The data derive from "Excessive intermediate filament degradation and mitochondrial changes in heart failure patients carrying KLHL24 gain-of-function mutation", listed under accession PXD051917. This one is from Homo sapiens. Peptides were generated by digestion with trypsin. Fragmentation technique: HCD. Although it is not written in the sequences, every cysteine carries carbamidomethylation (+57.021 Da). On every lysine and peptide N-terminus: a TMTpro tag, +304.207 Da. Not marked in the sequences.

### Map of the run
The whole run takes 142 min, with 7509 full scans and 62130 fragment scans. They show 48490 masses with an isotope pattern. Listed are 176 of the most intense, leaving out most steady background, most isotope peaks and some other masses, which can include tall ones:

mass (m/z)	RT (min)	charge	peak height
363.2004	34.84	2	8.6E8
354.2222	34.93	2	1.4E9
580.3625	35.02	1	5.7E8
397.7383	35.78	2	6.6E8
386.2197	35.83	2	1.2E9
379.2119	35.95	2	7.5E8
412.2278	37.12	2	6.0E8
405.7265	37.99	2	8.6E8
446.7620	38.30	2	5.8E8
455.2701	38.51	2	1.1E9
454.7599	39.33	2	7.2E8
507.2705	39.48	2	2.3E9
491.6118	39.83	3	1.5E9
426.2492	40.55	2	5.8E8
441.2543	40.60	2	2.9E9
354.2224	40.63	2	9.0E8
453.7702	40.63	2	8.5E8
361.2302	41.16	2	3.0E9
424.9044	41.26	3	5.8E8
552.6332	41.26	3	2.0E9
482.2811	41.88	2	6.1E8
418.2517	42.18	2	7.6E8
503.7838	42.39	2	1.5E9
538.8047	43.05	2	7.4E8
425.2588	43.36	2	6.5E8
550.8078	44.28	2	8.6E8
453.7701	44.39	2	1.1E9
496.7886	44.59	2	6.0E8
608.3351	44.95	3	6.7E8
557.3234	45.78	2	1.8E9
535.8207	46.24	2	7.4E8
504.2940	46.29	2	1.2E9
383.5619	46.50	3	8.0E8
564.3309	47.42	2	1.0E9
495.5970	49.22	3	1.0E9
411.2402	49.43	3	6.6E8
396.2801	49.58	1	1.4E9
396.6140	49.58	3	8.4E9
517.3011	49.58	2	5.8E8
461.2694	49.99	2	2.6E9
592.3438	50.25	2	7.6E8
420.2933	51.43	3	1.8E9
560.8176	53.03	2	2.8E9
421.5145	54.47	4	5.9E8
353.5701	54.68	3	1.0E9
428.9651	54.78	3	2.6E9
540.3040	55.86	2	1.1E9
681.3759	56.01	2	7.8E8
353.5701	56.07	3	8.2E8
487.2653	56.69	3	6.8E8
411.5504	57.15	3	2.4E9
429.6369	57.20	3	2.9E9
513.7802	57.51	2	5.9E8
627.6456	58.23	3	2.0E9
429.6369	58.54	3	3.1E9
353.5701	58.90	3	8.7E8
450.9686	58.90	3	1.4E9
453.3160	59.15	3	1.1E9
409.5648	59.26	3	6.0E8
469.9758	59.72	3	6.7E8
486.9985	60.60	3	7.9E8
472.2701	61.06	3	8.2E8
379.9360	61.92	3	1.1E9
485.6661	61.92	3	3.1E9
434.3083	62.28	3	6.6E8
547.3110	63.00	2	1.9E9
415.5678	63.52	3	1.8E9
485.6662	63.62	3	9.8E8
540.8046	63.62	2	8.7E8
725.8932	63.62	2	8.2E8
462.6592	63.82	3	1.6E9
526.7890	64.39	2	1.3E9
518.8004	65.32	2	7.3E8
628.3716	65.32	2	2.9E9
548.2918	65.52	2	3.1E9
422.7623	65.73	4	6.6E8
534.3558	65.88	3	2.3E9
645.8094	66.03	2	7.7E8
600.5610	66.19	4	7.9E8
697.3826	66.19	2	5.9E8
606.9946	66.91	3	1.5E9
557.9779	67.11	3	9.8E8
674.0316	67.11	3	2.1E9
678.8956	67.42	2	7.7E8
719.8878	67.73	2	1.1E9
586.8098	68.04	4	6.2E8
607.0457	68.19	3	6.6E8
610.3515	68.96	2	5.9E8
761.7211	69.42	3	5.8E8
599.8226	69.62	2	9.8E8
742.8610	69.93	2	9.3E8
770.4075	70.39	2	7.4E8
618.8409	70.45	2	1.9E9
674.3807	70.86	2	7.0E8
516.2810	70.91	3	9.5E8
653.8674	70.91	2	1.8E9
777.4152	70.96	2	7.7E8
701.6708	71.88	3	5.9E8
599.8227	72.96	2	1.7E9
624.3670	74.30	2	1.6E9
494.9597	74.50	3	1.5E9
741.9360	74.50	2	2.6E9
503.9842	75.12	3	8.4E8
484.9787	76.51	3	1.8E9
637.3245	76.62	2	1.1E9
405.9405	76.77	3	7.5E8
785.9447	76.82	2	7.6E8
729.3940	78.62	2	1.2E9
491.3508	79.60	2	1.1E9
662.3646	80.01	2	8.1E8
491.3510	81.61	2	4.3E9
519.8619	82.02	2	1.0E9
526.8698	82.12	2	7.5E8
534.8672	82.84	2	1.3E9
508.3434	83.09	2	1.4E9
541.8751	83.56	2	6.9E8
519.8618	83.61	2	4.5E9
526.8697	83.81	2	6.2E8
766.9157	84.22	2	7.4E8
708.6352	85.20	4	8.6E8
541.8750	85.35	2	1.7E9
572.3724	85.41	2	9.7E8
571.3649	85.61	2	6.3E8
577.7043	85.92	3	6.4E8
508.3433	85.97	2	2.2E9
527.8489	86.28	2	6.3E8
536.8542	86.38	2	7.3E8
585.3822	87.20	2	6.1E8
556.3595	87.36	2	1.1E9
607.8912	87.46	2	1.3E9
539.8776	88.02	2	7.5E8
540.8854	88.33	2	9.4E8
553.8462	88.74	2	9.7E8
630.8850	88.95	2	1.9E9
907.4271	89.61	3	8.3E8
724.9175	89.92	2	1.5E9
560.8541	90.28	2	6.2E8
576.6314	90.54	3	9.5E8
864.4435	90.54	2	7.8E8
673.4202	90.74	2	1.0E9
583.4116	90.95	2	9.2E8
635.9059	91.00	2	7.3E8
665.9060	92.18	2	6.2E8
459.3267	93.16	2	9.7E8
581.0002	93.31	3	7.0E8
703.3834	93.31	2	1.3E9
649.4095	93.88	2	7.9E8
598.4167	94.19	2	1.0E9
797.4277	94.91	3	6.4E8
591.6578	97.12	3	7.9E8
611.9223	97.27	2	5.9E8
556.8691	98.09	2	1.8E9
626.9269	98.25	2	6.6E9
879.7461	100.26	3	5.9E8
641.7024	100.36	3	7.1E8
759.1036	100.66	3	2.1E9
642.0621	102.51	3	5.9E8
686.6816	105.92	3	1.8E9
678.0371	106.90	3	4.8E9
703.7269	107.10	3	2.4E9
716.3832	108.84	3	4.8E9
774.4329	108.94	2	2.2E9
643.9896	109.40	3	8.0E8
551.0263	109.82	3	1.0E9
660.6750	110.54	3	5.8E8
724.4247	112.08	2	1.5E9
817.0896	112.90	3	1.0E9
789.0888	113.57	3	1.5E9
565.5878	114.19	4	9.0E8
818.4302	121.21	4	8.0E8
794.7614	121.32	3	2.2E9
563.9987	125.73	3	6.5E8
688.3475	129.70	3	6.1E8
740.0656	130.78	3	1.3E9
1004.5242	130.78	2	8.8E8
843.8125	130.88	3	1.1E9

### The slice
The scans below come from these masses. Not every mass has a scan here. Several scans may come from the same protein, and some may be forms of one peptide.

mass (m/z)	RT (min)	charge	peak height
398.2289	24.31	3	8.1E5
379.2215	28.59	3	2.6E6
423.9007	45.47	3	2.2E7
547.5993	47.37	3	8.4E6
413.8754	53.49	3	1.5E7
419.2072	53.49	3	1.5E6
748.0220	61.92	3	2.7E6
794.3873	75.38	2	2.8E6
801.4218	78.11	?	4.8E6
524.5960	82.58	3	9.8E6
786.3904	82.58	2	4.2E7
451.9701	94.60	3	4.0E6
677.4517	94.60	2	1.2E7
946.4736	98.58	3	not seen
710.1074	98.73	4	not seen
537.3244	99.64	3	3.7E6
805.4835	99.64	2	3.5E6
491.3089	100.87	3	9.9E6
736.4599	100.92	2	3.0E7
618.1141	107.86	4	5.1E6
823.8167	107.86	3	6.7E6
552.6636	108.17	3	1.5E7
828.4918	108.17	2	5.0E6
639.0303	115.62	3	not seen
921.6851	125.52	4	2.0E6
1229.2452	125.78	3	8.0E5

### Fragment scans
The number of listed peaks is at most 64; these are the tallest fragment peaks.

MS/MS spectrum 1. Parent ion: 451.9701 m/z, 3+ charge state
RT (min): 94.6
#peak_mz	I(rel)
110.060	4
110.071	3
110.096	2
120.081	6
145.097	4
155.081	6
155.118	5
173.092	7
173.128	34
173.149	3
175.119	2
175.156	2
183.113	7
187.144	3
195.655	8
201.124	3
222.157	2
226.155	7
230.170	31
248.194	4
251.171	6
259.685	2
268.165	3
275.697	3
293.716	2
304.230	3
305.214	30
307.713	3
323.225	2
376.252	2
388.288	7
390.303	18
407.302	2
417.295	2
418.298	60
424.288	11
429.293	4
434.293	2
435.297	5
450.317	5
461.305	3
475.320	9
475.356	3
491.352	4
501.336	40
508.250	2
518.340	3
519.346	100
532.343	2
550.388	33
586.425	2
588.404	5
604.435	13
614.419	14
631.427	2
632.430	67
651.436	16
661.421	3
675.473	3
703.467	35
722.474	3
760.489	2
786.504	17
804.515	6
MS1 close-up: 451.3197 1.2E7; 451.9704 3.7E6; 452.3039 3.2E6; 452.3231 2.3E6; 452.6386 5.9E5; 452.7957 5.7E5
Annotated peaks:
* 145.097 = int(AT-CO)
* 155.081 = int(AT-H2O)
* 173.092 = int(AT)
* 173.128 = int(TV-CO)
* 183.113 = int(TV-H2O)
* 201.124 = int(TV)
* 275.697 = y2 2+
* 305.214 = cleaved tag
* 390.303 = a1
* 418.298 = b1
* 434.293 = y1-NH3
* 491.352 = a2
* 501.336 = b2-H2O
* 519.346 = b2
* 550.388 = y2
* 604.435 = a3
* 614.419 = b3-H2O
* 632.430 = b3
* 651.436 = y3
* 675.473 = a4
* 703.467 = b4
* 722.474 = y4
* 786.504 = b5-H2O
* 804.515 = b5
Possible sequences:
#1 ITLATVK, 95%
From: Dual specificity mitogen-activated protein kinase kinase 4 (MAP2K4, P45985)

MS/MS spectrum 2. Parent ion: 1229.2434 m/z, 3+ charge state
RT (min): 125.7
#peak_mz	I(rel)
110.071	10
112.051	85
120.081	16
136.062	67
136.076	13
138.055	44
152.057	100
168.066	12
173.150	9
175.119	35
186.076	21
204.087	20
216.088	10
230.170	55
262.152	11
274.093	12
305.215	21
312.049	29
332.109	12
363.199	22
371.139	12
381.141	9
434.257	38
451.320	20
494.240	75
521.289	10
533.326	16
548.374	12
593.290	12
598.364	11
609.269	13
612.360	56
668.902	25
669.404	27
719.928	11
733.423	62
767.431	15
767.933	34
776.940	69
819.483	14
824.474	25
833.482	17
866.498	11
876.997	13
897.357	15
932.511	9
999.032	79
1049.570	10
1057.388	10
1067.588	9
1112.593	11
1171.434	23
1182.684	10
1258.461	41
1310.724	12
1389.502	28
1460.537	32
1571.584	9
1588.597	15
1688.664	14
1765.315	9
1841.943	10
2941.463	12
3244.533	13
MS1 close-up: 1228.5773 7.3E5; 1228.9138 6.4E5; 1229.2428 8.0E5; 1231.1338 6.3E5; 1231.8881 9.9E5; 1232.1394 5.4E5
Annotated peaks:
* 175.119 = y1
* 262.152 = y2
* 305.215 = cleaved tag
* 332.109 = int(SED)
* 363.199 = y3
* 434.257 = b1
* 494.240 = y4
* 533.326 = b2
* 609.269 = y5
* 612.360 = b5 2+
* 668.902 = b6 2+
* 669.404 = b6 2+ isotope
* 733.423 = b7 2+
* 767.933 = b8-H2O 2+
* 776.940 = b8 2+
* 824.474 = b9-H2O 2+
* 833.482 = b9 2+
* 876.997 = b10 2+
* 897.357 = y7
* 932.511 = b11-H2O 2+
* 999.032 = b12 2+
* 1057.388 = y8
* 1112.593 = b14 2+
* 1171.434 = y9
* 1258.461 = y10
* 1389.502 = y11
* 1460.537 = y12
* 1571.584 = y13-NH3
* 1588.597 = y13
Possible sequences:
#1 EVKEELESISEDVQAMSNCCQDMTSR isolated at M+2, 99%
From: Conserved oligomeric Golgi complex subunit 6 (COG6, Q9Y2V7)

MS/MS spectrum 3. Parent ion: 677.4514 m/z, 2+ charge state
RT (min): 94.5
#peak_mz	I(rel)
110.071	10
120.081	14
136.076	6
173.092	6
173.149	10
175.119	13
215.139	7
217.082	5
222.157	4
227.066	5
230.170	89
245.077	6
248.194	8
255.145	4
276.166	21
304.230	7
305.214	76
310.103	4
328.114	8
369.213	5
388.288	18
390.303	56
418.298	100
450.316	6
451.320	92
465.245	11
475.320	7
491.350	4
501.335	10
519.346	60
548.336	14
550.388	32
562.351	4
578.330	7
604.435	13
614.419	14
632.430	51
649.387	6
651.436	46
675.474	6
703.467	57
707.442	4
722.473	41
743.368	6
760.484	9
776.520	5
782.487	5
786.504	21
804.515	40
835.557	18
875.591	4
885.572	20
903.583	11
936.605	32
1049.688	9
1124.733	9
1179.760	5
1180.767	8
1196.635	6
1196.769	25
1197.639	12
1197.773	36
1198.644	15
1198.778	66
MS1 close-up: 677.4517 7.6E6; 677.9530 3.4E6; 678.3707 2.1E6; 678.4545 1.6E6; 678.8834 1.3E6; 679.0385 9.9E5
The same neutral mass as scan 1, at another charge and at about the same time. Recurring here: that scan's b1, b2, b3, b4, b5, y2, y3 and y4.
Annotated peaks:
* 173.092 = int(AT)
* 215.139 = int(TL)
* 305.214 = cleaved tag
* 390.303 = a1
* 418.298 = b1
* 451.320 = y1
* 491.350 = a2
* 501.335 = b2-H2O
* 519.346 = b2
* 550.388 = y2
* 604.435 = a3
* 614.419 = b3-H2O
* 632.430 = b3
* 651.436 = y3
* 675.474 = a4
* 703.467 = b4
* 722.473 = y4
* 776.520 = a5
* 786.504 = b5-H2O
* 804.515 = b5
* 835.557 = y5
* 875.591 = a6
* 885.572 = b6-H2O
* 903.583 = b6
* 936.605 = y6
Possible sequences:
#1 ITLATVK, 99%
From: Dual specificity mitogen-activated protein kinase kinase 4 (MAP2K4, P45985)

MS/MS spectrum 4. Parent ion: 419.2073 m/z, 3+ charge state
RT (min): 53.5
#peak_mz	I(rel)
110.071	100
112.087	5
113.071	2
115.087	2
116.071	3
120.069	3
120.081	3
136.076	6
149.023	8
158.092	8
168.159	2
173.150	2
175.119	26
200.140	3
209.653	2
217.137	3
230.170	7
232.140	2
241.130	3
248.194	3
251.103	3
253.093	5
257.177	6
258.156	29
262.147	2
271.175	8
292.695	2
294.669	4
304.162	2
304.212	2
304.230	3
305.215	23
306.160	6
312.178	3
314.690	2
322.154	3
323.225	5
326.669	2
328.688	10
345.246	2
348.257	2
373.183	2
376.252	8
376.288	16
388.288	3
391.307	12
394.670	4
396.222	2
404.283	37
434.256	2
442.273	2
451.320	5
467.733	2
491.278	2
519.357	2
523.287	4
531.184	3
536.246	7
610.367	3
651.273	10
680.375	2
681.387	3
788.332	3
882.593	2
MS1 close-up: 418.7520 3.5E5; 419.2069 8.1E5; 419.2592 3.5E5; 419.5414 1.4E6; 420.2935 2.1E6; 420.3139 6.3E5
Annotated peaks:
* 110.071 = imm H
* 112.087 = imm R-NH3
* 136.076 = imm Y
* 158.092 = y1-NH3
* 175.119 = y1
* 253.093 = int(HD)
* 258.156 = y2-CH4SO
* 271.175 = b2 2+
* 305.215 = cleaved tag
* 322.154 = y2
* 328.688 = b3 2+
* 373.183 = y3-CH4SO
* 376.288 = a1
* 404.283 = b1
* 467.733 = b5 2+
* 531.184 = int(HDYD)
* 536.246 = y4-CH4SO
* 651.273 = y5-CH4SO
* 788.332 = y6-CH4SO
Possible sequences:
#1 VHDYDM[+15.9949]R, 95%
From: YTH domain-containing protein 1 (YTHDC1, Q96MU7)

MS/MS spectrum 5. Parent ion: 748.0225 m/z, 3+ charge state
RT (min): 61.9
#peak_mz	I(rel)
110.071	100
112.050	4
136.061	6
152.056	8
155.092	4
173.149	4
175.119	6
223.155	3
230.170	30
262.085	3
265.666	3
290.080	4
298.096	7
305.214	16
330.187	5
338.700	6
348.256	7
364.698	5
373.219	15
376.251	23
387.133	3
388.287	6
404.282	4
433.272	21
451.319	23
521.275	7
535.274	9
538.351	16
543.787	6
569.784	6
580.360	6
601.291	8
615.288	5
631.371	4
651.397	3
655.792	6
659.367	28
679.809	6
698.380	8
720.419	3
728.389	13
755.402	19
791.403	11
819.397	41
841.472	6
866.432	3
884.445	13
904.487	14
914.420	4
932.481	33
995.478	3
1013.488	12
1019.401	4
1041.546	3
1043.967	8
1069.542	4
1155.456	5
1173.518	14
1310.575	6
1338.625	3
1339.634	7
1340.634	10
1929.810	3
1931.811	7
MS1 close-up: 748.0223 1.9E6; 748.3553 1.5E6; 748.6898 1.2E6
Annotated peaks:
* 110.071 = imm H
* 262.085 = int(EC-CO)
* 290.080 = int(EC)
* 298.096 = int(HC)
* 305.214 = cleaved tag
* 348.256 = a1
* 376.251 = b1
* 387.133 = int(PEC)
* 433.272 = b2
* 451.319 = y1
* 535.274 = b7 2+
* 538.351 = y2
* 615.288 = b8 2+
* 631.371 = a4
* 655.792 = y8 2+
* 659.367 = b4
* 679.809 = b9 2+
* 698.380 = y3
* 755.402 = y4
* 791.403 = a5
* 819.397 = b5
* 866.432 = y5-H2O
* 884.445 = y5
* 904.487 = a6
* 932.481 = b6
* 995.478 = y6-H2O
* 1013.488 = y6
* 1041.546 = a7
* 1069.542 = b7
* 1173.518 = y7
* 1310.575 = y8
Possible sequences:
#1 AGPECLHCEEGCSK, 99%
From: NF-X1-type zinc finger protein NFXL1 (NFXL1, Q6ZNB6)

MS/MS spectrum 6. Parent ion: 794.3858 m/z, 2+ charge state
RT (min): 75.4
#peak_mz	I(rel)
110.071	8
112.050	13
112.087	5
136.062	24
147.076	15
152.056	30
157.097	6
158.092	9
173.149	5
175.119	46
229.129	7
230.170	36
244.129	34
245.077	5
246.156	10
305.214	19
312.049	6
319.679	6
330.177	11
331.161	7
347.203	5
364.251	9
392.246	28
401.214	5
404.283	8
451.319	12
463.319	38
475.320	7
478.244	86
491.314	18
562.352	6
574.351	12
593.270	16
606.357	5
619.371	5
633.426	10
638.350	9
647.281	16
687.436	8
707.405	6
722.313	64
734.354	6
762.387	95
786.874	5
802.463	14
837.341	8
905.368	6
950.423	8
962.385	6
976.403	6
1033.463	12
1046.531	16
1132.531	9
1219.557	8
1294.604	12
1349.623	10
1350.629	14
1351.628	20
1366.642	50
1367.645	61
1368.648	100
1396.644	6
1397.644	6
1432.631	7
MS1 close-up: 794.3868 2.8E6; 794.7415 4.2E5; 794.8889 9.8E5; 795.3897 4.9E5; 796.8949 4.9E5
Annotated peaks:
* 112.087 = imm R-NH3
* 158.092 = y1-NH3
* 175.119 = y1
* 229.129 = y2-NH3
* 246.156 = y2
* 305.214 = cleaved tag
* 330.177 = y3-NH3
* 347.203 = y3
* 364.251 = a1
* 392.246 = b1
* 463.319 = a2
* 478.244 = y4
* 491.314 = b2
* 574.351 = b3-CH4SO
* 593.270 = y5
* 638.350 = b3
* 687.436 = b4-CH4SO
* 722.313 = y6
* 762.387 = precursor-CH4SO 2+
* 802.463 = b5-CH4SO
* 837.341 = y7
* 950.423 = y8
* 1033.463 = y9-CH4SO
* 1046.531 = b7-CH4SO
* 1132.531 = y10-CH4SO
Possible sequences:
#1 SVM[+15.9949]IDEDMTAR, 99%
From: Scaffold protein ILK (ILK, Q13418)

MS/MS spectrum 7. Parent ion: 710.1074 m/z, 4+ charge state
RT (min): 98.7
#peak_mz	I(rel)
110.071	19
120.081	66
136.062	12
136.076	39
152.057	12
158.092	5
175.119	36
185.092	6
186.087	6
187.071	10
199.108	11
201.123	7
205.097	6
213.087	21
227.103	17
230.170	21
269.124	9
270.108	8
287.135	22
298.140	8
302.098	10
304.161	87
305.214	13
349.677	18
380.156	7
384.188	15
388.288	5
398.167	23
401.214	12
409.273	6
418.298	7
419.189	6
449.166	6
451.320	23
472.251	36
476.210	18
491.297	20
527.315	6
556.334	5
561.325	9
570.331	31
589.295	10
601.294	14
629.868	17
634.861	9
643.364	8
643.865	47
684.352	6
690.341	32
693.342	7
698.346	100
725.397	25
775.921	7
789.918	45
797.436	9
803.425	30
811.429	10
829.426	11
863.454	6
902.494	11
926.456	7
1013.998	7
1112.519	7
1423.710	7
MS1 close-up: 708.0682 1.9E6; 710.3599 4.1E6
Annotated peaks:
* 120.081 = imm F
* 136.076 = imm Y
* 158.092 = y1-NH3
* 175.119 = y1
* 187.071 = int(GE)
* 199.108 = int(PE-CO)
* 205.097 = int(FG)
* 227.103 = int(PE)
* 287.135 = y2-NH3
* 298.140 = int(PEA)
* 302.098 = int(EDG)
* 304.161 = y2
* 305.214 = cleaved tag
* 349.677 = y6 2+
* 384.188 = y3-NH3
* 401.214 = y3
* 449.166 = int(FGED)
* 472.251 = y4
* 491.297 = b3 2+
* 561.325 = b5-H2O 2+
* 570.331 = b5 2+
* 601.294 = y5
* 634.861 = b6-H2O 2+
* 643.865 = b6 2+
* 698.346 = y6
* 725.397 = b7 2+
* 789.918 = b8 2+
* 811.429 = y7
* 863.454 = b9 2+
* 926.456 = y8
* 1013.998 = b12 2+
* 1112.519 = y10
Possible sequences:
#1 KEDGTFYEFGEDIPEAPER, 99%
From: Asparagine--tRNA ligase, cytoplasmic (NARS1, O43776)

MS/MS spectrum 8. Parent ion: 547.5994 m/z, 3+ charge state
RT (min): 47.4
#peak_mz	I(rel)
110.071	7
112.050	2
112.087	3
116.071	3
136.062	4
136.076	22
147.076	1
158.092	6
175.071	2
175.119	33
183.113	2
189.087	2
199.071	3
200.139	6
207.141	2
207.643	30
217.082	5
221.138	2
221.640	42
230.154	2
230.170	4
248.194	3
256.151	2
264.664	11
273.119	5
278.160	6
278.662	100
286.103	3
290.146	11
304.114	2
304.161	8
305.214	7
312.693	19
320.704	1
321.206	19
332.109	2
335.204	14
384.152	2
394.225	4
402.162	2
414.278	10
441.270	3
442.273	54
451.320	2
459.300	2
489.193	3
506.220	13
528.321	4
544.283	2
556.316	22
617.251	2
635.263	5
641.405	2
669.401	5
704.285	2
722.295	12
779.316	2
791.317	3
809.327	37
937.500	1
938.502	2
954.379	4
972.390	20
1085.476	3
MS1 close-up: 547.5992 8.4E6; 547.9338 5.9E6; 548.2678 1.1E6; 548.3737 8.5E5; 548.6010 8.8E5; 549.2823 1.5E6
Annotated peaks:
* 110.071 = imm H
* 112.087 = imm R-NH3
* 136.076 = imm Y
* 147.076 = int(SS-CO)
* 158.092 = y1-NH3
* 175.071 = int(SS)
* 175.119 = y1
* 189.087 = int(SE-CO)
* 199.071 = int(SE-H2O)
* 217.082 = int(SE)
* 221.640 = b1 2+
* 273.119 = y2-NH3
* 278.662 = b2 2+
* 286.103 = int(SSE-H2O)
* 290.146 = y2
* 304.114 = int(SSE)
* 305.214 = cleaved tag
* 332.109 = int(SED)
* 335.204 = b3 2+
* 402.162 = y3-NH3
* 414.278 = a1
* 442.273 = b1
* 489.193 = y4-NH3
* 506.220 = y4
* 528.321 = a2
* 556.316 = b2
* 617.251 = y5-H2O
* 635.263 = y5
* 641.405 = a3
* 669.401 = b3
* 704.285 = y6-H2O
* 722.295 = y6
* 791.317 = y7-H2O
* 809.327 = y7
* 954.379 = y8-H2O
* 972.390 = y8
* 1085.476 = y9
Possible sequences:
#1 HNLYSSESEDR, 99%
From: Nicotinamide/nicotinic acid mononucleotide adenylyltransferase 1 (NMNAT1, Q9HAN9)

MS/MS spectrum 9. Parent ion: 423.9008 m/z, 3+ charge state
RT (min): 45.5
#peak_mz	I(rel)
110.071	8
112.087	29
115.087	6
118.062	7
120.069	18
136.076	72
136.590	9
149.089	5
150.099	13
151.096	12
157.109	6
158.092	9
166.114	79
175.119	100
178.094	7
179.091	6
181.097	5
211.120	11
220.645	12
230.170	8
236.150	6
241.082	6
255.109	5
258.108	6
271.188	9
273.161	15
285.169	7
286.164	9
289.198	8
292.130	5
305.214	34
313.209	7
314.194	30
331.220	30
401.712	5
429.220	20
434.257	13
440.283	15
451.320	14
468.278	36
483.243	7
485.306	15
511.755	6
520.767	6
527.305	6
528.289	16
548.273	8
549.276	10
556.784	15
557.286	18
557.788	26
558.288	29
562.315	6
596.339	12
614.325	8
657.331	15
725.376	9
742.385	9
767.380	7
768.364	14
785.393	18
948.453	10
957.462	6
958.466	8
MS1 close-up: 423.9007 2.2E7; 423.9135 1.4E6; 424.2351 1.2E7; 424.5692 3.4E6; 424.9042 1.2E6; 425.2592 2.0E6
Annotated peaks:
* 112.087 = imm R-NH3
* 136.076 = imm Y
* 157.109 = y1-H2O
* 158.092 = y1-NH3
* 166.114 = y2 2+
* 175.119 = y1
* 258.108 = int(QE)
* 273.161 = y4 2+
* 305.214 = cleaved tag
* 313.209 = y2-H2O
* 314.194 = y2-NH3
* 331.220 = y2
* 401.712 = y6 2+
* 429.220 = y3-NH3
* 440.283 = a1
* 468.278 = b1
* 527.305 = y4-H2O
* 528.289 = y4-NH3
* 596.339 = b2
* 657.331 = y5-NH3
* 725.376 = b3
* 785.393 = y6-NH3
Possible sequences:
#1 YQEVDRR, 99%
From: YTH domain-containing protein 1 (YTHDC1, Q96MU7)

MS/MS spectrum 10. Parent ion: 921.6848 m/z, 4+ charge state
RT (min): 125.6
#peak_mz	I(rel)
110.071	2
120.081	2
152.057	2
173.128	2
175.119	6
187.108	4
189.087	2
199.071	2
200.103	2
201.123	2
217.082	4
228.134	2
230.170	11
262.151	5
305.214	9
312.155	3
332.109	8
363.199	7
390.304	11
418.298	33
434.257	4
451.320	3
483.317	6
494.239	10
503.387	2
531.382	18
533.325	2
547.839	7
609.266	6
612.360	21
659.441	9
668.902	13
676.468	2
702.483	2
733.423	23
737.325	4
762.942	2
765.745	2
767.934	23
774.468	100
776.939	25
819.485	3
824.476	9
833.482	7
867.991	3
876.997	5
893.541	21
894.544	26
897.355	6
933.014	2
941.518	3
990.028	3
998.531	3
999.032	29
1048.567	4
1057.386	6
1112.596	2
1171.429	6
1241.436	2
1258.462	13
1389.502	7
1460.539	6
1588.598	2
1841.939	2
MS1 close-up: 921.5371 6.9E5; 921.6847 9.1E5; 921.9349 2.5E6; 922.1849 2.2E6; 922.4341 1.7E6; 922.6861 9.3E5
Annotated peaks:
* 173.128 = int(SI-CO)
* 175.119 = y1
* 189.087 = int(TS)
* 199.071 = int(ES-H2O)
* 200.103 = int(QA)
* 201.123 = int(SI)
* 217.082 = int(ES)
* 228.134 = int(VQ)
* 262.151 = y2
* 305.214 = cleaved tag
* 332.109 = int(SED)
* 363.199 = y3
* 434.257 = b1
* 483.317 = b3 2+
* 494.239 = y4
* 533.325 = b2
* 547.839 = b4 2+
* 609.266 = y5
* 612.360 = b5 2+
* 668.902 = b6 2+
* 733.423 = b7 2+
* 737.325 = y6
* 767.934 = b8-H2O 2+
* 776.939 = b8 2+
* 824.476 = b9-H2O 2+
* 833.482 = b9 2+
* 867.991 = b10-H2O 2+
* 876.997 = b10 2+
* 897.355 = y7
* 941.518 = b11 2+
* 990.028 = b12-H2O 2+
* 999.032 = b12 2+
* 1048.567 = b13 2+
* 1057.386 = y8
* 1112.596 = b14 2+
* 1171.429 = y9
* 1241.436 = y10-NH3
* 1258.462 = y10
* 1389.502 = y11
* 1460.539 = y12
* 1588.598 = y13
Possible sequences:
#1 EVKEELESISEDVQAMSNCCQDMTSR, 99%
From: Conserved oligomeric Golgi complex subunit 6 (COG6, Q9Y2V7)

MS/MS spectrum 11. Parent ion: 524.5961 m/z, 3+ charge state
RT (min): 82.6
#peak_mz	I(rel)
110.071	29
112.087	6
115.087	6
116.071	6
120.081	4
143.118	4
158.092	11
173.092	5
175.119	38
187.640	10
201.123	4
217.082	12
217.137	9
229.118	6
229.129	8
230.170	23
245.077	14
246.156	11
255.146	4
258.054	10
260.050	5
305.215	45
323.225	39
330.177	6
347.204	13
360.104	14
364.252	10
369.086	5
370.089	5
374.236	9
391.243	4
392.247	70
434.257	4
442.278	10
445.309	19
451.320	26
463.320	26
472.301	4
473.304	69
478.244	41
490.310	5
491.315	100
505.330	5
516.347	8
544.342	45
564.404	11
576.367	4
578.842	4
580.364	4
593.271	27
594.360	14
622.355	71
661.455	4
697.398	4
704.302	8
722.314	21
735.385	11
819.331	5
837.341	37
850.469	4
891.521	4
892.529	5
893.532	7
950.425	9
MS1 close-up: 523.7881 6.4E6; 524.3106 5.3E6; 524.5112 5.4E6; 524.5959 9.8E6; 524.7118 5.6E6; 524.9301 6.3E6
Against scan 6, the neutral mass is about 15.99 Da lighter. Shared peaks include scan 6's y1, y2, y3, y4, y5, y6, y7 and y8. Moved by the same mass: scan 6's b3 to 622.355.
Annotated peaks:
* 112.087 = imm R-NH3
* 158.092 = y1-NH3
* 173.092 = int(TA)
* 175.119 = y1
* 201.123 = int(ID-CO)
* 217.082 = int(DE-CO)
* 229.118 = int(ID)
* 229.129 = y2-NH3
* 245.077 = int(DE)
* 246.156 = y2
* 305.215 = cleaved tag
* 330.177 = y3-NH3
* 347.204 = y3
* 360.104 = int(DED)
* 364.252 = a1
* 392.247 = b1
* 463.320 = a2
* 473.304 = b2-H2O
* 478.244 = y4
* 491.315 = b2
* 593.271 = y5
* 594.360 = a3
* 622.355 = b3
* 704.302 = y6-H2O
* 722.314 = y6
* 819.331 = y7-H2O
* 837.341 = y7
* 850.469 = b5
* 950.425 = y8
Possible sequences:
#1 SVMIDEDMTAR, 99%
From: Scaffold protein ILK (ILK, Q13418)

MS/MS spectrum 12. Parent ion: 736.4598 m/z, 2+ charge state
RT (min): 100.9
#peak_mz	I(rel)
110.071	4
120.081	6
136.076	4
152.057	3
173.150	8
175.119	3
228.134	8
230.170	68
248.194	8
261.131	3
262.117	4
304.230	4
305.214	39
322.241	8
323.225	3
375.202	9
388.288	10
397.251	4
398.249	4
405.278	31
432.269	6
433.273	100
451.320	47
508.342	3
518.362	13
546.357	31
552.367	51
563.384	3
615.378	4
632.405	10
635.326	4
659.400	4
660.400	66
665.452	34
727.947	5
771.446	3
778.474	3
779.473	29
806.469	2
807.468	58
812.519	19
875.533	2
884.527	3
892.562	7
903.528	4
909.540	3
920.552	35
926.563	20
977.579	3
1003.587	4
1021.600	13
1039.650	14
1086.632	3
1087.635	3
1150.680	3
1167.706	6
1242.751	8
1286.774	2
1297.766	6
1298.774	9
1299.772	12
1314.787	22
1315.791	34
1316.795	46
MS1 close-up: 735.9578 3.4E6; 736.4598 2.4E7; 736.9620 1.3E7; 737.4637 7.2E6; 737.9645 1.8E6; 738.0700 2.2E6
Annotated peaks:
* 120.081 = imm F
* 228.134 = int(LN)
* 262.117 = int(NF)
* 305.214 = cleaved tag
* 375.202 = int(LNF)
* 398.249 = y4-NH3 2+
* 405.278 = a1
* 433.273 = b1
* 451.320 = y1
* 518.362 = a2
* 546.357 = b2
* 552.367 = y2
* 632.405 = a3
* 660.400 = b3
* 665.452 = y3
* 727.947 = precursor-NH3 2+
* 779.473 = a4
* 807.468 = b4
* 812.519 = y4
* 892.562 = a5
* 903.528 = b5-NH3
* 909.540 = y5-NH3
* 920.552 = b5
* 926.563 = y5
* 1003.587 = b6-H2O
* 1021.600 = b6
* 1039.650 = y6
Possible sequences:
#1 QLNFLTK, 99%
From: Scaffold protein ILK (ILK, Q13418)

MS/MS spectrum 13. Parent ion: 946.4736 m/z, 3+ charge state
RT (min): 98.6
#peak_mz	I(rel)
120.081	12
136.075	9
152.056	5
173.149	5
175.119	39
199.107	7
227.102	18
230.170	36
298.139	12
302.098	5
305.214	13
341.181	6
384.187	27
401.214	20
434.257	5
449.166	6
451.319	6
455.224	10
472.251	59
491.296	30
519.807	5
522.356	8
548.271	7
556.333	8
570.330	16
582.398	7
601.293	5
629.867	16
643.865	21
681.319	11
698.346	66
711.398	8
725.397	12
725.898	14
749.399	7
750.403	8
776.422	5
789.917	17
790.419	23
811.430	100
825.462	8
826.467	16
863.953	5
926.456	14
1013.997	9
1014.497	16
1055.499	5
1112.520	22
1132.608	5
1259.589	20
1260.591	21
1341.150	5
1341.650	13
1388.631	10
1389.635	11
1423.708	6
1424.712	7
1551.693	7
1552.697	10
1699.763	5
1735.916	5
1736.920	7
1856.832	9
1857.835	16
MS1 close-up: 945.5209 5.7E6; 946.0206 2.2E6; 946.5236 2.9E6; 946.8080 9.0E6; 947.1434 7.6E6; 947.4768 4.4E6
The same neutral mass as scan 7, in a different charge state and at about the same time. Shared peaks include that scan's y1, y3, y4, y5, y6, y7, y8 and y10.
Annotated peaks:
* 120.081 = imm F
* 136.075 = imm Y
* 175.119 = y1
* 199.107 = int(PE-CO)
* 227.102 = int(PE)
* 298.139 = int(PEA)
* 302.098 = int(EDG)
* 305.214 = cleaved tag
* 384.187 = y3-NH3
* 401.214 = y3
* 449.166 = int(FGED)
* 455.224 = y4-NH3
* 472.251 = y4
* 491.296 = b3 2+
* 519.807 = b4 2+
* 570.330 = b5 2+
* 601.293 = y5
* 643.865 = b6 2+
* 681.319 = y6-NH3
* 698.346 = y6
* 725.397 = b7 2+
* 725.898 = b7 2+ isotope
* 789.917 = b8 2+
* 790.419 = b8 2+ isotope
* 811.430 = y7
* 926.456 = y8
* 1013.997 = b12 2+
* 1014.497 = b12 2+ isotope
* 1055.499 = y9
* 1112.520 = y10
* 1259.589 = y11
* 1260.591 = y11 isotope
* 1388.631 = y12
* 1389.635 = y12 isotope
* 1551.693 = y13
* 1552.697 = y13 isotope
* 1856.832 = y16
* 1857.835 = y16 isotope
Possible sequences:
#1 KEDGTFYEFGEDIPEAPER, 99%
From: Asparagine--tRNA ligase, cytoplasmic (NARS1, O43776)

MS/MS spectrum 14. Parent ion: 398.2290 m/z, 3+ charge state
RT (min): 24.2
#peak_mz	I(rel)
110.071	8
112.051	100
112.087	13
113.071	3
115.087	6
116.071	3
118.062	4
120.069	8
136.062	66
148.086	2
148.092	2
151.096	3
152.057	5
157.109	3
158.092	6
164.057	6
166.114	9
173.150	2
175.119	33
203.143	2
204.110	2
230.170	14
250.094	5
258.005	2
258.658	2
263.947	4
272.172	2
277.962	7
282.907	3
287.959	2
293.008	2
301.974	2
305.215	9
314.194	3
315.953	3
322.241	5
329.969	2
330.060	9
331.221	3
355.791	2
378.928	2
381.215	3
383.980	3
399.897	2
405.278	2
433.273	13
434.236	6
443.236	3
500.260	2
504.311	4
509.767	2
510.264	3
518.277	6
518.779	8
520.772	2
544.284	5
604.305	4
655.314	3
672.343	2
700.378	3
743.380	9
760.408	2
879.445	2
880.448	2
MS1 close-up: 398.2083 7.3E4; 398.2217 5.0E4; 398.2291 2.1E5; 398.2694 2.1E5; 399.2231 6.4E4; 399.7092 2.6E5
Annotated peaks:
* 112.087 = imm R-NH3
* 157.109 = y1-H2O
* 158.092 = y1-NH3
* 166.114 = y2 2+
* 175.119 = y1
* 305.215 = cleaved tag
* 314.194 = y2-NH3
* 331.221 = y2
* 405.278 = a1
* 433.273 = b1
* 504.311 = b2
* 672.343 = y6-NH3
* 743.380 = y7-NH3
* 760.408 = y7
Possible sequences:
#1 QASVGDRR, 90%
From: Potassium voltage-gated channel subfamily KQT member 5 (KCNQ5, Q9NR82)

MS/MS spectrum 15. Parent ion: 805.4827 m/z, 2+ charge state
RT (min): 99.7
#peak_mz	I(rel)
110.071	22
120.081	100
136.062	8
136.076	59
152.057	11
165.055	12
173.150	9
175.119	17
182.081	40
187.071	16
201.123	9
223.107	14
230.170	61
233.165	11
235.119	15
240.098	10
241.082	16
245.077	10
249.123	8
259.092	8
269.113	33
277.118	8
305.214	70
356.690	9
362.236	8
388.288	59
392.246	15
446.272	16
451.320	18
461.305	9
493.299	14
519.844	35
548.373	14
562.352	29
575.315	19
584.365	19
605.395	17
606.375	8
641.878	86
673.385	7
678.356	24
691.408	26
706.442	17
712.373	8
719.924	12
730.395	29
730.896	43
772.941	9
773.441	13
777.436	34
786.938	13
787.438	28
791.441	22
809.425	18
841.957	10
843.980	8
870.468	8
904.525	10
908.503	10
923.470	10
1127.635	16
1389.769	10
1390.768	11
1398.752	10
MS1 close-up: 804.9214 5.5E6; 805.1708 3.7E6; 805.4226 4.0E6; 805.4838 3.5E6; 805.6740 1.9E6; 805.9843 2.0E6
Annotated peaks:
* 305.214 = cleaved tag
* 362.236 = b1
* 451.320 = y1
* 548.373 = y2
* 605.395 = y3
* 678.356 = b4
* 706.442 = y4
* 791.441 = b5
* 904.525 = b6
Possible sequences:
#1 GMANLLTGPK, 90%
From: Synaptic vesicle membrane protein VAT-1 homolog (VAT1, Q99536)

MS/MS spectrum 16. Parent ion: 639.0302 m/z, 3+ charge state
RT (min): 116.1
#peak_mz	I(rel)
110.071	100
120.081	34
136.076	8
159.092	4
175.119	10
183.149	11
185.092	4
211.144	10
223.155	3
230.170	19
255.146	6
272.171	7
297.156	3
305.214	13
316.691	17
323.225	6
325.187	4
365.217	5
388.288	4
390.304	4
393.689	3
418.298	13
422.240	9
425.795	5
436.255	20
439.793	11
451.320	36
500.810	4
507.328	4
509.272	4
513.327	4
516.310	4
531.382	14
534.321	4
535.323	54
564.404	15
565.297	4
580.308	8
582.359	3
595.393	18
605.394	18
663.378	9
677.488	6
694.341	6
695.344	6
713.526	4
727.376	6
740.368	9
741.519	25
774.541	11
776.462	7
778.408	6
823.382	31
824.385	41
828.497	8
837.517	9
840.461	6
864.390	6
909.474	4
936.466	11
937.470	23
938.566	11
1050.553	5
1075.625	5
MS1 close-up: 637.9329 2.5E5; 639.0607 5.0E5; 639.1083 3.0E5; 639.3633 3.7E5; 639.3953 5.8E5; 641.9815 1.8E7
Annotated peaks:
* 110.071 = imm H
* 120.081 = imm F
* 175.119 = y1
* 255.146 = y2-NH3
* 272.171 = y2
* 305.214 = cleaved tag
* 509.272 = b2
* 516.310 = b3-CH4SO
* 580.308 = b3
* 595.393 = y5
* 663.378 = b4-CH4SO
* 727.376 = b4
* 776.462 = b5-CH4SO
* 837.517 = y7
* 840.461 = b5
* 938.566 = y8
* 1075.625 = y9
Possible sequences:
#1 GM[+15.9949]AFLHTLEPLIPR, 99%
From: Scaffold protein ILK (ILK, Q13418)

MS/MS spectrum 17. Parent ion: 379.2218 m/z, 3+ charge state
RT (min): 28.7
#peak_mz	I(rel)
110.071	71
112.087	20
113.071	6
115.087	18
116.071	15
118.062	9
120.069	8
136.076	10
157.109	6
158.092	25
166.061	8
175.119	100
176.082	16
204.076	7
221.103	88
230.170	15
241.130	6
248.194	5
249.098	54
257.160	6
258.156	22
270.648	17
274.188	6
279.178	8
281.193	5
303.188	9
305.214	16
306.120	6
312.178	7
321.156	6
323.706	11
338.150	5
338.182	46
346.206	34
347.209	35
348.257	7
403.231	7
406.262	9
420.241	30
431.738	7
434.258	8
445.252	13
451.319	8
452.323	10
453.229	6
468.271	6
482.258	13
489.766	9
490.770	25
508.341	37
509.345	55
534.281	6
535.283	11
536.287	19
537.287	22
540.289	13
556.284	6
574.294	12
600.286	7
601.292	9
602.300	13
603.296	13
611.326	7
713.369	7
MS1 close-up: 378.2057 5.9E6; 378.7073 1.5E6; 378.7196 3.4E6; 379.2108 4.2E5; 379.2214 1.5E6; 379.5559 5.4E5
Annotated peaks:
* 112.087 = imm R-NH3
* 157.109 = y1-H2O
* 158.092 = y1-NH3
* 175.119 = y1
* 257.160 = y2-NH3
* 274.188 = y2
* 305.214 = cleaved tag
* 346.206 = b3 2+
* 406.262 = b1
* 431.738 = b5 2+
* 445.252 = y4
* 556.284 = y5-H2O
* 574.294 = y5
* 713.369 = y6-NH3
Possible sequences:
#1 TREGNVR, 95%
From: Guanine nucleotide-binding protein subunit beta-4 (GNB4, Q9HAV0) (or a close relative)

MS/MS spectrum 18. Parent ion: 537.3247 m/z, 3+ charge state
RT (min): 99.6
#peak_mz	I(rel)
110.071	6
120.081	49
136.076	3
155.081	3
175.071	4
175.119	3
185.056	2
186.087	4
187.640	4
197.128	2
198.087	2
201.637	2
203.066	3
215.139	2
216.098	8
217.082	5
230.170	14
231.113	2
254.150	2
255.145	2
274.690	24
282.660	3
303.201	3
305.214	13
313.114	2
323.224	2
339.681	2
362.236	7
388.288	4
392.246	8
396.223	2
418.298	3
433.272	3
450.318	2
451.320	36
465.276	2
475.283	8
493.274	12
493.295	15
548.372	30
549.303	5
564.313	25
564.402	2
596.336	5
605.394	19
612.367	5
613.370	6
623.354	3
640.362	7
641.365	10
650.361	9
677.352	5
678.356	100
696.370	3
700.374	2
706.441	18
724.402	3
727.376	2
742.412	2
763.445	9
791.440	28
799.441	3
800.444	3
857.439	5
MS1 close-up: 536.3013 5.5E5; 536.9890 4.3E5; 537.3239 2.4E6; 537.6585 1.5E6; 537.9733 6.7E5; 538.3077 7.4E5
Same neutral mass as scan 15, at another charge and at about the same time. The peaks in common include that scan's b1, b4, b5, y1, y2, y3 and y4.
Annotated peaks:
* 155.081 = int(GP)
* 186.087 = int(AN)
* 197.128 = int(LT-H2O)
* 215.139 = int(LT)
* 274.690 = y2 2+
* 303.201 = y3 2+
* 305.214 = cleaved tag
* 362.236 = b1
* 451.320 = y1
* 465.276 = a2
* 493.274 = b2
* 548.372 = y2
* 564.313 = b3
* 605.394 = y3
* 650.361 = a4
* 678.356 = b4
* 706.441 = y4
* 763.445 = a5
* 791.440 = b5
Possible sequences:
#1 GMANLLTGPK, 99%
From: Synaptic vesicle membrane protein VAT-1 homolog (VAT1, Q99536)

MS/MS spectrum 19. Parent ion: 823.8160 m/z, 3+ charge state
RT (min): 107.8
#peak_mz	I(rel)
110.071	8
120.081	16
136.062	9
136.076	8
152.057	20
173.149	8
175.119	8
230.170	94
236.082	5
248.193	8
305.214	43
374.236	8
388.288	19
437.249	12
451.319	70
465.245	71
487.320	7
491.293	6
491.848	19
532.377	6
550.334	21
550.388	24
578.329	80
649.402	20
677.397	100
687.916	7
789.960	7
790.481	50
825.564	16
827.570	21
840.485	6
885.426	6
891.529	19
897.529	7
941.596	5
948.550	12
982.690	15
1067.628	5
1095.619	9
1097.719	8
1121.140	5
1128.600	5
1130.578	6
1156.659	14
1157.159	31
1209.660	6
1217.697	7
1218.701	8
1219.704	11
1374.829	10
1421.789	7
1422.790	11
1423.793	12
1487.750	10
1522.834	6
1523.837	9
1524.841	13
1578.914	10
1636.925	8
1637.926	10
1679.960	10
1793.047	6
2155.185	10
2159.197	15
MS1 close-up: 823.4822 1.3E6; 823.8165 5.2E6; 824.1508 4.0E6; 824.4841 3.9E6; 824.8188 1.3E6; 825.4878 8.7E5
Annotated peaks:
* 120.081 = imm F
* 136.076 = imm Y
* 305.214 = cleaved tag
* 437.249 = a1
* 451.319 = y1
* 465.245 = b1
* 491.848 = y3 2+
* 532.377 = y2-H2O
* 550.334 = a2
* 550.388 = y2
* 578.329 = b2
* 649.402 = a3
* 677.397 = b3
* 687.916 = y7 2+
* 789.960 = y9 2+
* 790.481 = b4
* 840.485 = y10 2+
* 891.529 = b5
* 948.550 = b6
* 982.690 = y3
* 1067.628 = a7
* 1095.619 = b7
* 1097.719 = y4
* 1209.660 = b9
* 1374.829 = y7
* 1487.750 = b11
* 1578.914 = y9
* 1679.960 = y10
* 1793.047 = y11
Possible sequences:
#1 CLVLTGFGGYDKVK, 99%
From: Synaptic vesicle membrane protein VAT-1 homolog (VAT1, Q99536)

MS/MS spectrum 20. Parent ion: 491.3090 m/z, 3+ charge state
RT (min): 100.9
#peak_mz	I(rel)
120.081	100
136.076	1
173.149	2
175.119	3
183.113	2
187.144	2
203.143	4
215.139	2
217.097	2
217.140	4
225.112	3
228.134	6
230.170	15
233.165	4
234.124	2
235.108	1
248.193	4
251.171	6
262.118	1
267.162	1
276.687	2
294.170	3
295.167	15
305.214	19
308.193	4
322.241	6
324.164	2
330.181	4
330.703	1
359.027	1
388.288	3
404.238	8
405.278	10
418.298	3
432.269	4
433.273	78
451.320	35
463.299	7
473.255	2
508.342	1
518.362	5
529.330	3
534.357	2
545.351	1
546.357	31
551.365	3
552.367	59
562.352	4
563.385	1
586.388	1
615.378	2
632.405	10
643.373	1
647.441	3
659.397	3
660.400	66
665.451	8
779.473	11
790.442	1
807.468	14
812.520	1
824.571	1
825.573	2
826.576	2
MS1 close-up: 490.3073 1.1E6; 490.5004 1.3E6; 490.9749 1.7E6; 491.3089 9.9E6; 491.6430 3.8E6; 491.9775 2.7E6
The same neutral mass as scan 12, at another charge and at about the same time. Recurring here: that scan's b1, b2, b3, b4, y1, y2, y3 and y4.
Annotated peaks:
* 120.081 = imm F
* 187.144 = int(LT-CO)
* 215.139 = int(LT)
* 228.134 = int(LN)
* 234.124 = int(NF-CO)
* 262.118 = int(NF)
* 276.687 = y2 2+
* 305.214 = cleaved tag
* 405.278 = a1
* 433.273 = b1
* 451.320 = y1
* 518.362 = a2
* 529.330 = b2-NH3
* 534.357 = y2-H2O
* 546.357 = b2
* 552.367 = y2
* 632.405 = a3
* 643.373 = b3-NH3
* 647.441 = y3-H2O
* 660.400 = b3
* 665.451 = y3
* 779.473 = a4
* 790.442 = b4-NH3
* 807.468 = b4
* 812.520 = y4
Possible sequences:
#1 QLNFLTK, 99%
From: Scaffold protein ILK (ILK, Q13418)

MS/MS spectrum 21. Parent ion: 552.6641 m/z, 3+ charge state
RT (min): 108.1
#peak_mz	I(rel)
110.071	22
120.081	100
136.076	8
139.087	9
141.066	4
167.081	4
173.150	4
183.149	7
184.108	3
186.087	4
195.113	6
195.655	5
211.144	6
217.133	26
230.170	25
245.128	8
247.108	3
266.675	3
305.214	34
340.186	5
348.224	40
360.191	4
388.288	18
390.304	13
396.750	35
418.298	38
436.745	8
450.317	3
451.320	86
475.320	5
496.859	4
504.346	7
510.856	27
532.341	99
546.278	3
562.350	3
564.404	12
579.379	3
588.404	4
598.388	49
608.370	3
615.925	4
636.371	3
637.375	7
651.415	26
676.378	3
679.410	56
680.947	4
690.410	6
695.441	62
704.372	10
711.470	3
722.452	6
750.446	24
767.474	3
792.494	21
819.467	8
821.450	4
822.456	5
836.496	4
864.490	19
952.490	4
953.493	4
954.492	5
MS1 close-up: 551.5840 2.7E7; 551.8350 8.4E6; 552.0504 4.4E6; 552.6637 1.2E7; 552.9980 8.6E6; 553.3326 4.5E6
Annotated peaks:
* 120.081 = imm F
* 186.087 = int(AN)
* 195.113 = int(PP)
* 217.133 = int(PF-CO)
* 245.128 = int(PF)
* 305.214 = cleaved tag
* 348.224 = y3 2+
* 390.304 = a1
* 396.750 = y4 2+
* 418.298 = b1
* 451.320 = y1
* 504.346 = a2
* 532.341 = b2
* 598.388 = y2
* 651.415 = a3
* 679.410 = b3
* 695.441 = y3
* 722.452 = a4
* 750.446 = b4
* 792.494 = y4
* 836.496 = a5
* 864.490 = b5
Possible sequences:
#1 LNFANPPFK, 99%
From: Dual specificity mitogen-activated protein kinase kinase 4 (MAP2K4, P45985)

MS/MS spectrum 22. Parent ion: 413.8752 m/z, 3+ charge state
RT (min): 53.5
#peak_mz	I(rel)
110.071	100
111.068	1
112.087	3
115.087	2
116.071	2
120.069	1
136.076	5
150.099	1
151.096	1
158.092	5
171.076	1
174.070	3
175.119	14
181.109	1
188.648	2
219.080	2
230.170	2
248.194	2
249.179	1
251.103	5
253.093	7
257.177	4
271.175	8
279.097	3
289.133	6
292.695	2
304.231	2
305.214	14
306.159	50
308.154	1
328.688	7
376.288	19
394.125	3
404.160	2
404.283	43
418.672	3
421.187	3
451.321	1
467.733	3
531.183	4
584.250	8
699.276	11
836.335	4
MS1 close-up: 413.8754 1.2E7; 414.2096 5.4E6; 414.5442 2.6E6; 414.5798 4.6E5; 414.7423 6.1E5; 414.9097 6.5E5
Relative to scan 4, the neutral mass is about 16.00 Da lighter. Recurring here: scan 4's b1, b2 2+, b3 2+, b5 2+ and y1. Shifted by that mass: that scan's y2 to 306.159.
Annotated peaks:
* 110.071 = imm H
* 112.087 = imm R-NH3
* 136.076 = imm Y
* 158.092 = y1-NH3
* 175.119 = y1
* 251.103 = int(DY-CO)
* 253.093 = int(HD)
* 271.175 = b2 2+
* 279.097 = int(DY)
* 289.133 = y2-NH3
* 305.214 = cleaved tag
* 306.159 = y2
* 328.688 = b3 2+
* 376.288 = a1
* 394.125 = int(DYD)
* 404.160 = y3-NH3
* 404.283 = b1
* 418.672 = y6 2+
* 421.187 = y3
* 467.733 = b5 2+
* 531.183 = int(HDYD)
* 584.250 = y4
* 699.276 = y5
* 836.335 = y6
Possible sequences:
#1 VHDYDMR, 99%
From: YTH domain-containing protein 1 (YTHDC1, Q96MU7)

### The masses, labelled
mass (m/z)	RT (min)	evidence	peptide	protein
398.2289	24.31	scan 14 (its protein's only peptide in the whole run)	QASVGDRR	KCNQ5 (rests on one peptide)
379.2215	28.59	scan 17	TREGNVR	GNB4 (or a close relative)
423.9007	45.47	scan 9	YQEVDRR	YTHDC1
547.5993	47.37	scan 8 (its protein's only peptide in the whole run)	HNLYSSESEDR	NMNAT1 (rests on one peptide)
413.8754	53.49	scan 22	VHDYDMR	YTHDC1
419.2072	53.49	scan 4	VHDYDM[+15.9949]R	YTHDC1
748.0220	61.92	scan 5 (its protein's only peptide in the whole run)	AGPECLHCEEGCSK	NFXL1 (rests on one peptide)
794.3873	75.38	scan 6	SVM[+15.9949]IDEDMTAR	ILK
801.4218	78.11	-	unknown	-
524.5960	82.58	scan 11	SVMIDEDMTAR	ILK
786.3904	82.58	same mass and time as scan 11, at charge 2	SVMIDEDMTAR	ILK
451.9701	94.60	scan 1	ITLATVK	MAP2K4
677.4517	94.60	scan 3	ITLATVK	MAP2K4
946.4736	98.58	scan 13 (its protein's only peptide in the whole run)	KEDGTFYEFGEDIPEAPER	NARS1 (rests on one peptide)
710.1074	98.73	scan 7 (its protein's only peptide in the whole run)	KEDGTFYEFGEDIPEAPER	NARS1 (rests on one peptide)
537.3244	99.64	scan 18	GMANLLTGPK	VAT1
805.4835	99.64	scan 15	GMANLLTGPK	VAT1
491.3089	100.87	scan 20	QLNFLTK	ILK
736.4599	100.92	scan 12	QLNFLTK	ILK
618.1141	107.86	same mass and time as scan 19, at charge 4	CLVLTGFGGYDKVK	VAT1
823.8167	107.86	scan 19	CLVLTGFGGYDKVK	VAT1
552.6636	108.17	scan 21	LNFANPPFK	MAP2K4
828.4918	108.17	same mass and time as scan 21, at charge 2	LNFANPPFK	MAP2K4
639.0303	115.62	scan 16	GM[+15.9949]AFLHTLEPLIPR	ILK
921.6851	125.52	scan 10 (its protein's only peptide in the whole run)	EVKEELESISEDVQAMSNCCQDMTSR	COG6 (rests on one peptide)
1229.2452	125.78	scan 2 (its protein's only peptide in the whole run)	EVKEELESISEDVQAMSNCCQDMTSR isolated at M+2	COG6 (rests on one peptide)

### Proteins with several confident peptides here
- Scans 1, 3 and 21: 2 peptides of Dual specificity mitogen-activated protein kinase kinase 4 (MAP2K4, P45985). These scans cover residues 46-54 and 208-214 of its 399 residues.
- Scans 4, 9 and 22: 2 peptides of YTH domain-containing protein 1 (YTHDC1, Q96MU7). These scans cover residues 569-575 and 653-659 of its 727 residues.
- Scans 6, 11, 12, 16 and 20: 3 peptides of Scaffold protein ILK (ILK, Q13418). These scans cover residues 192-198, 304-317 and 324-334 of its 452 residues.
- Scans 15, 18 and 19: 2 peptides of Synaptic vesicle membrane protein VAT-1 homolog (VAT1, Q99536). These scans cover residues 50-63 and 286-295 of its 393 residues.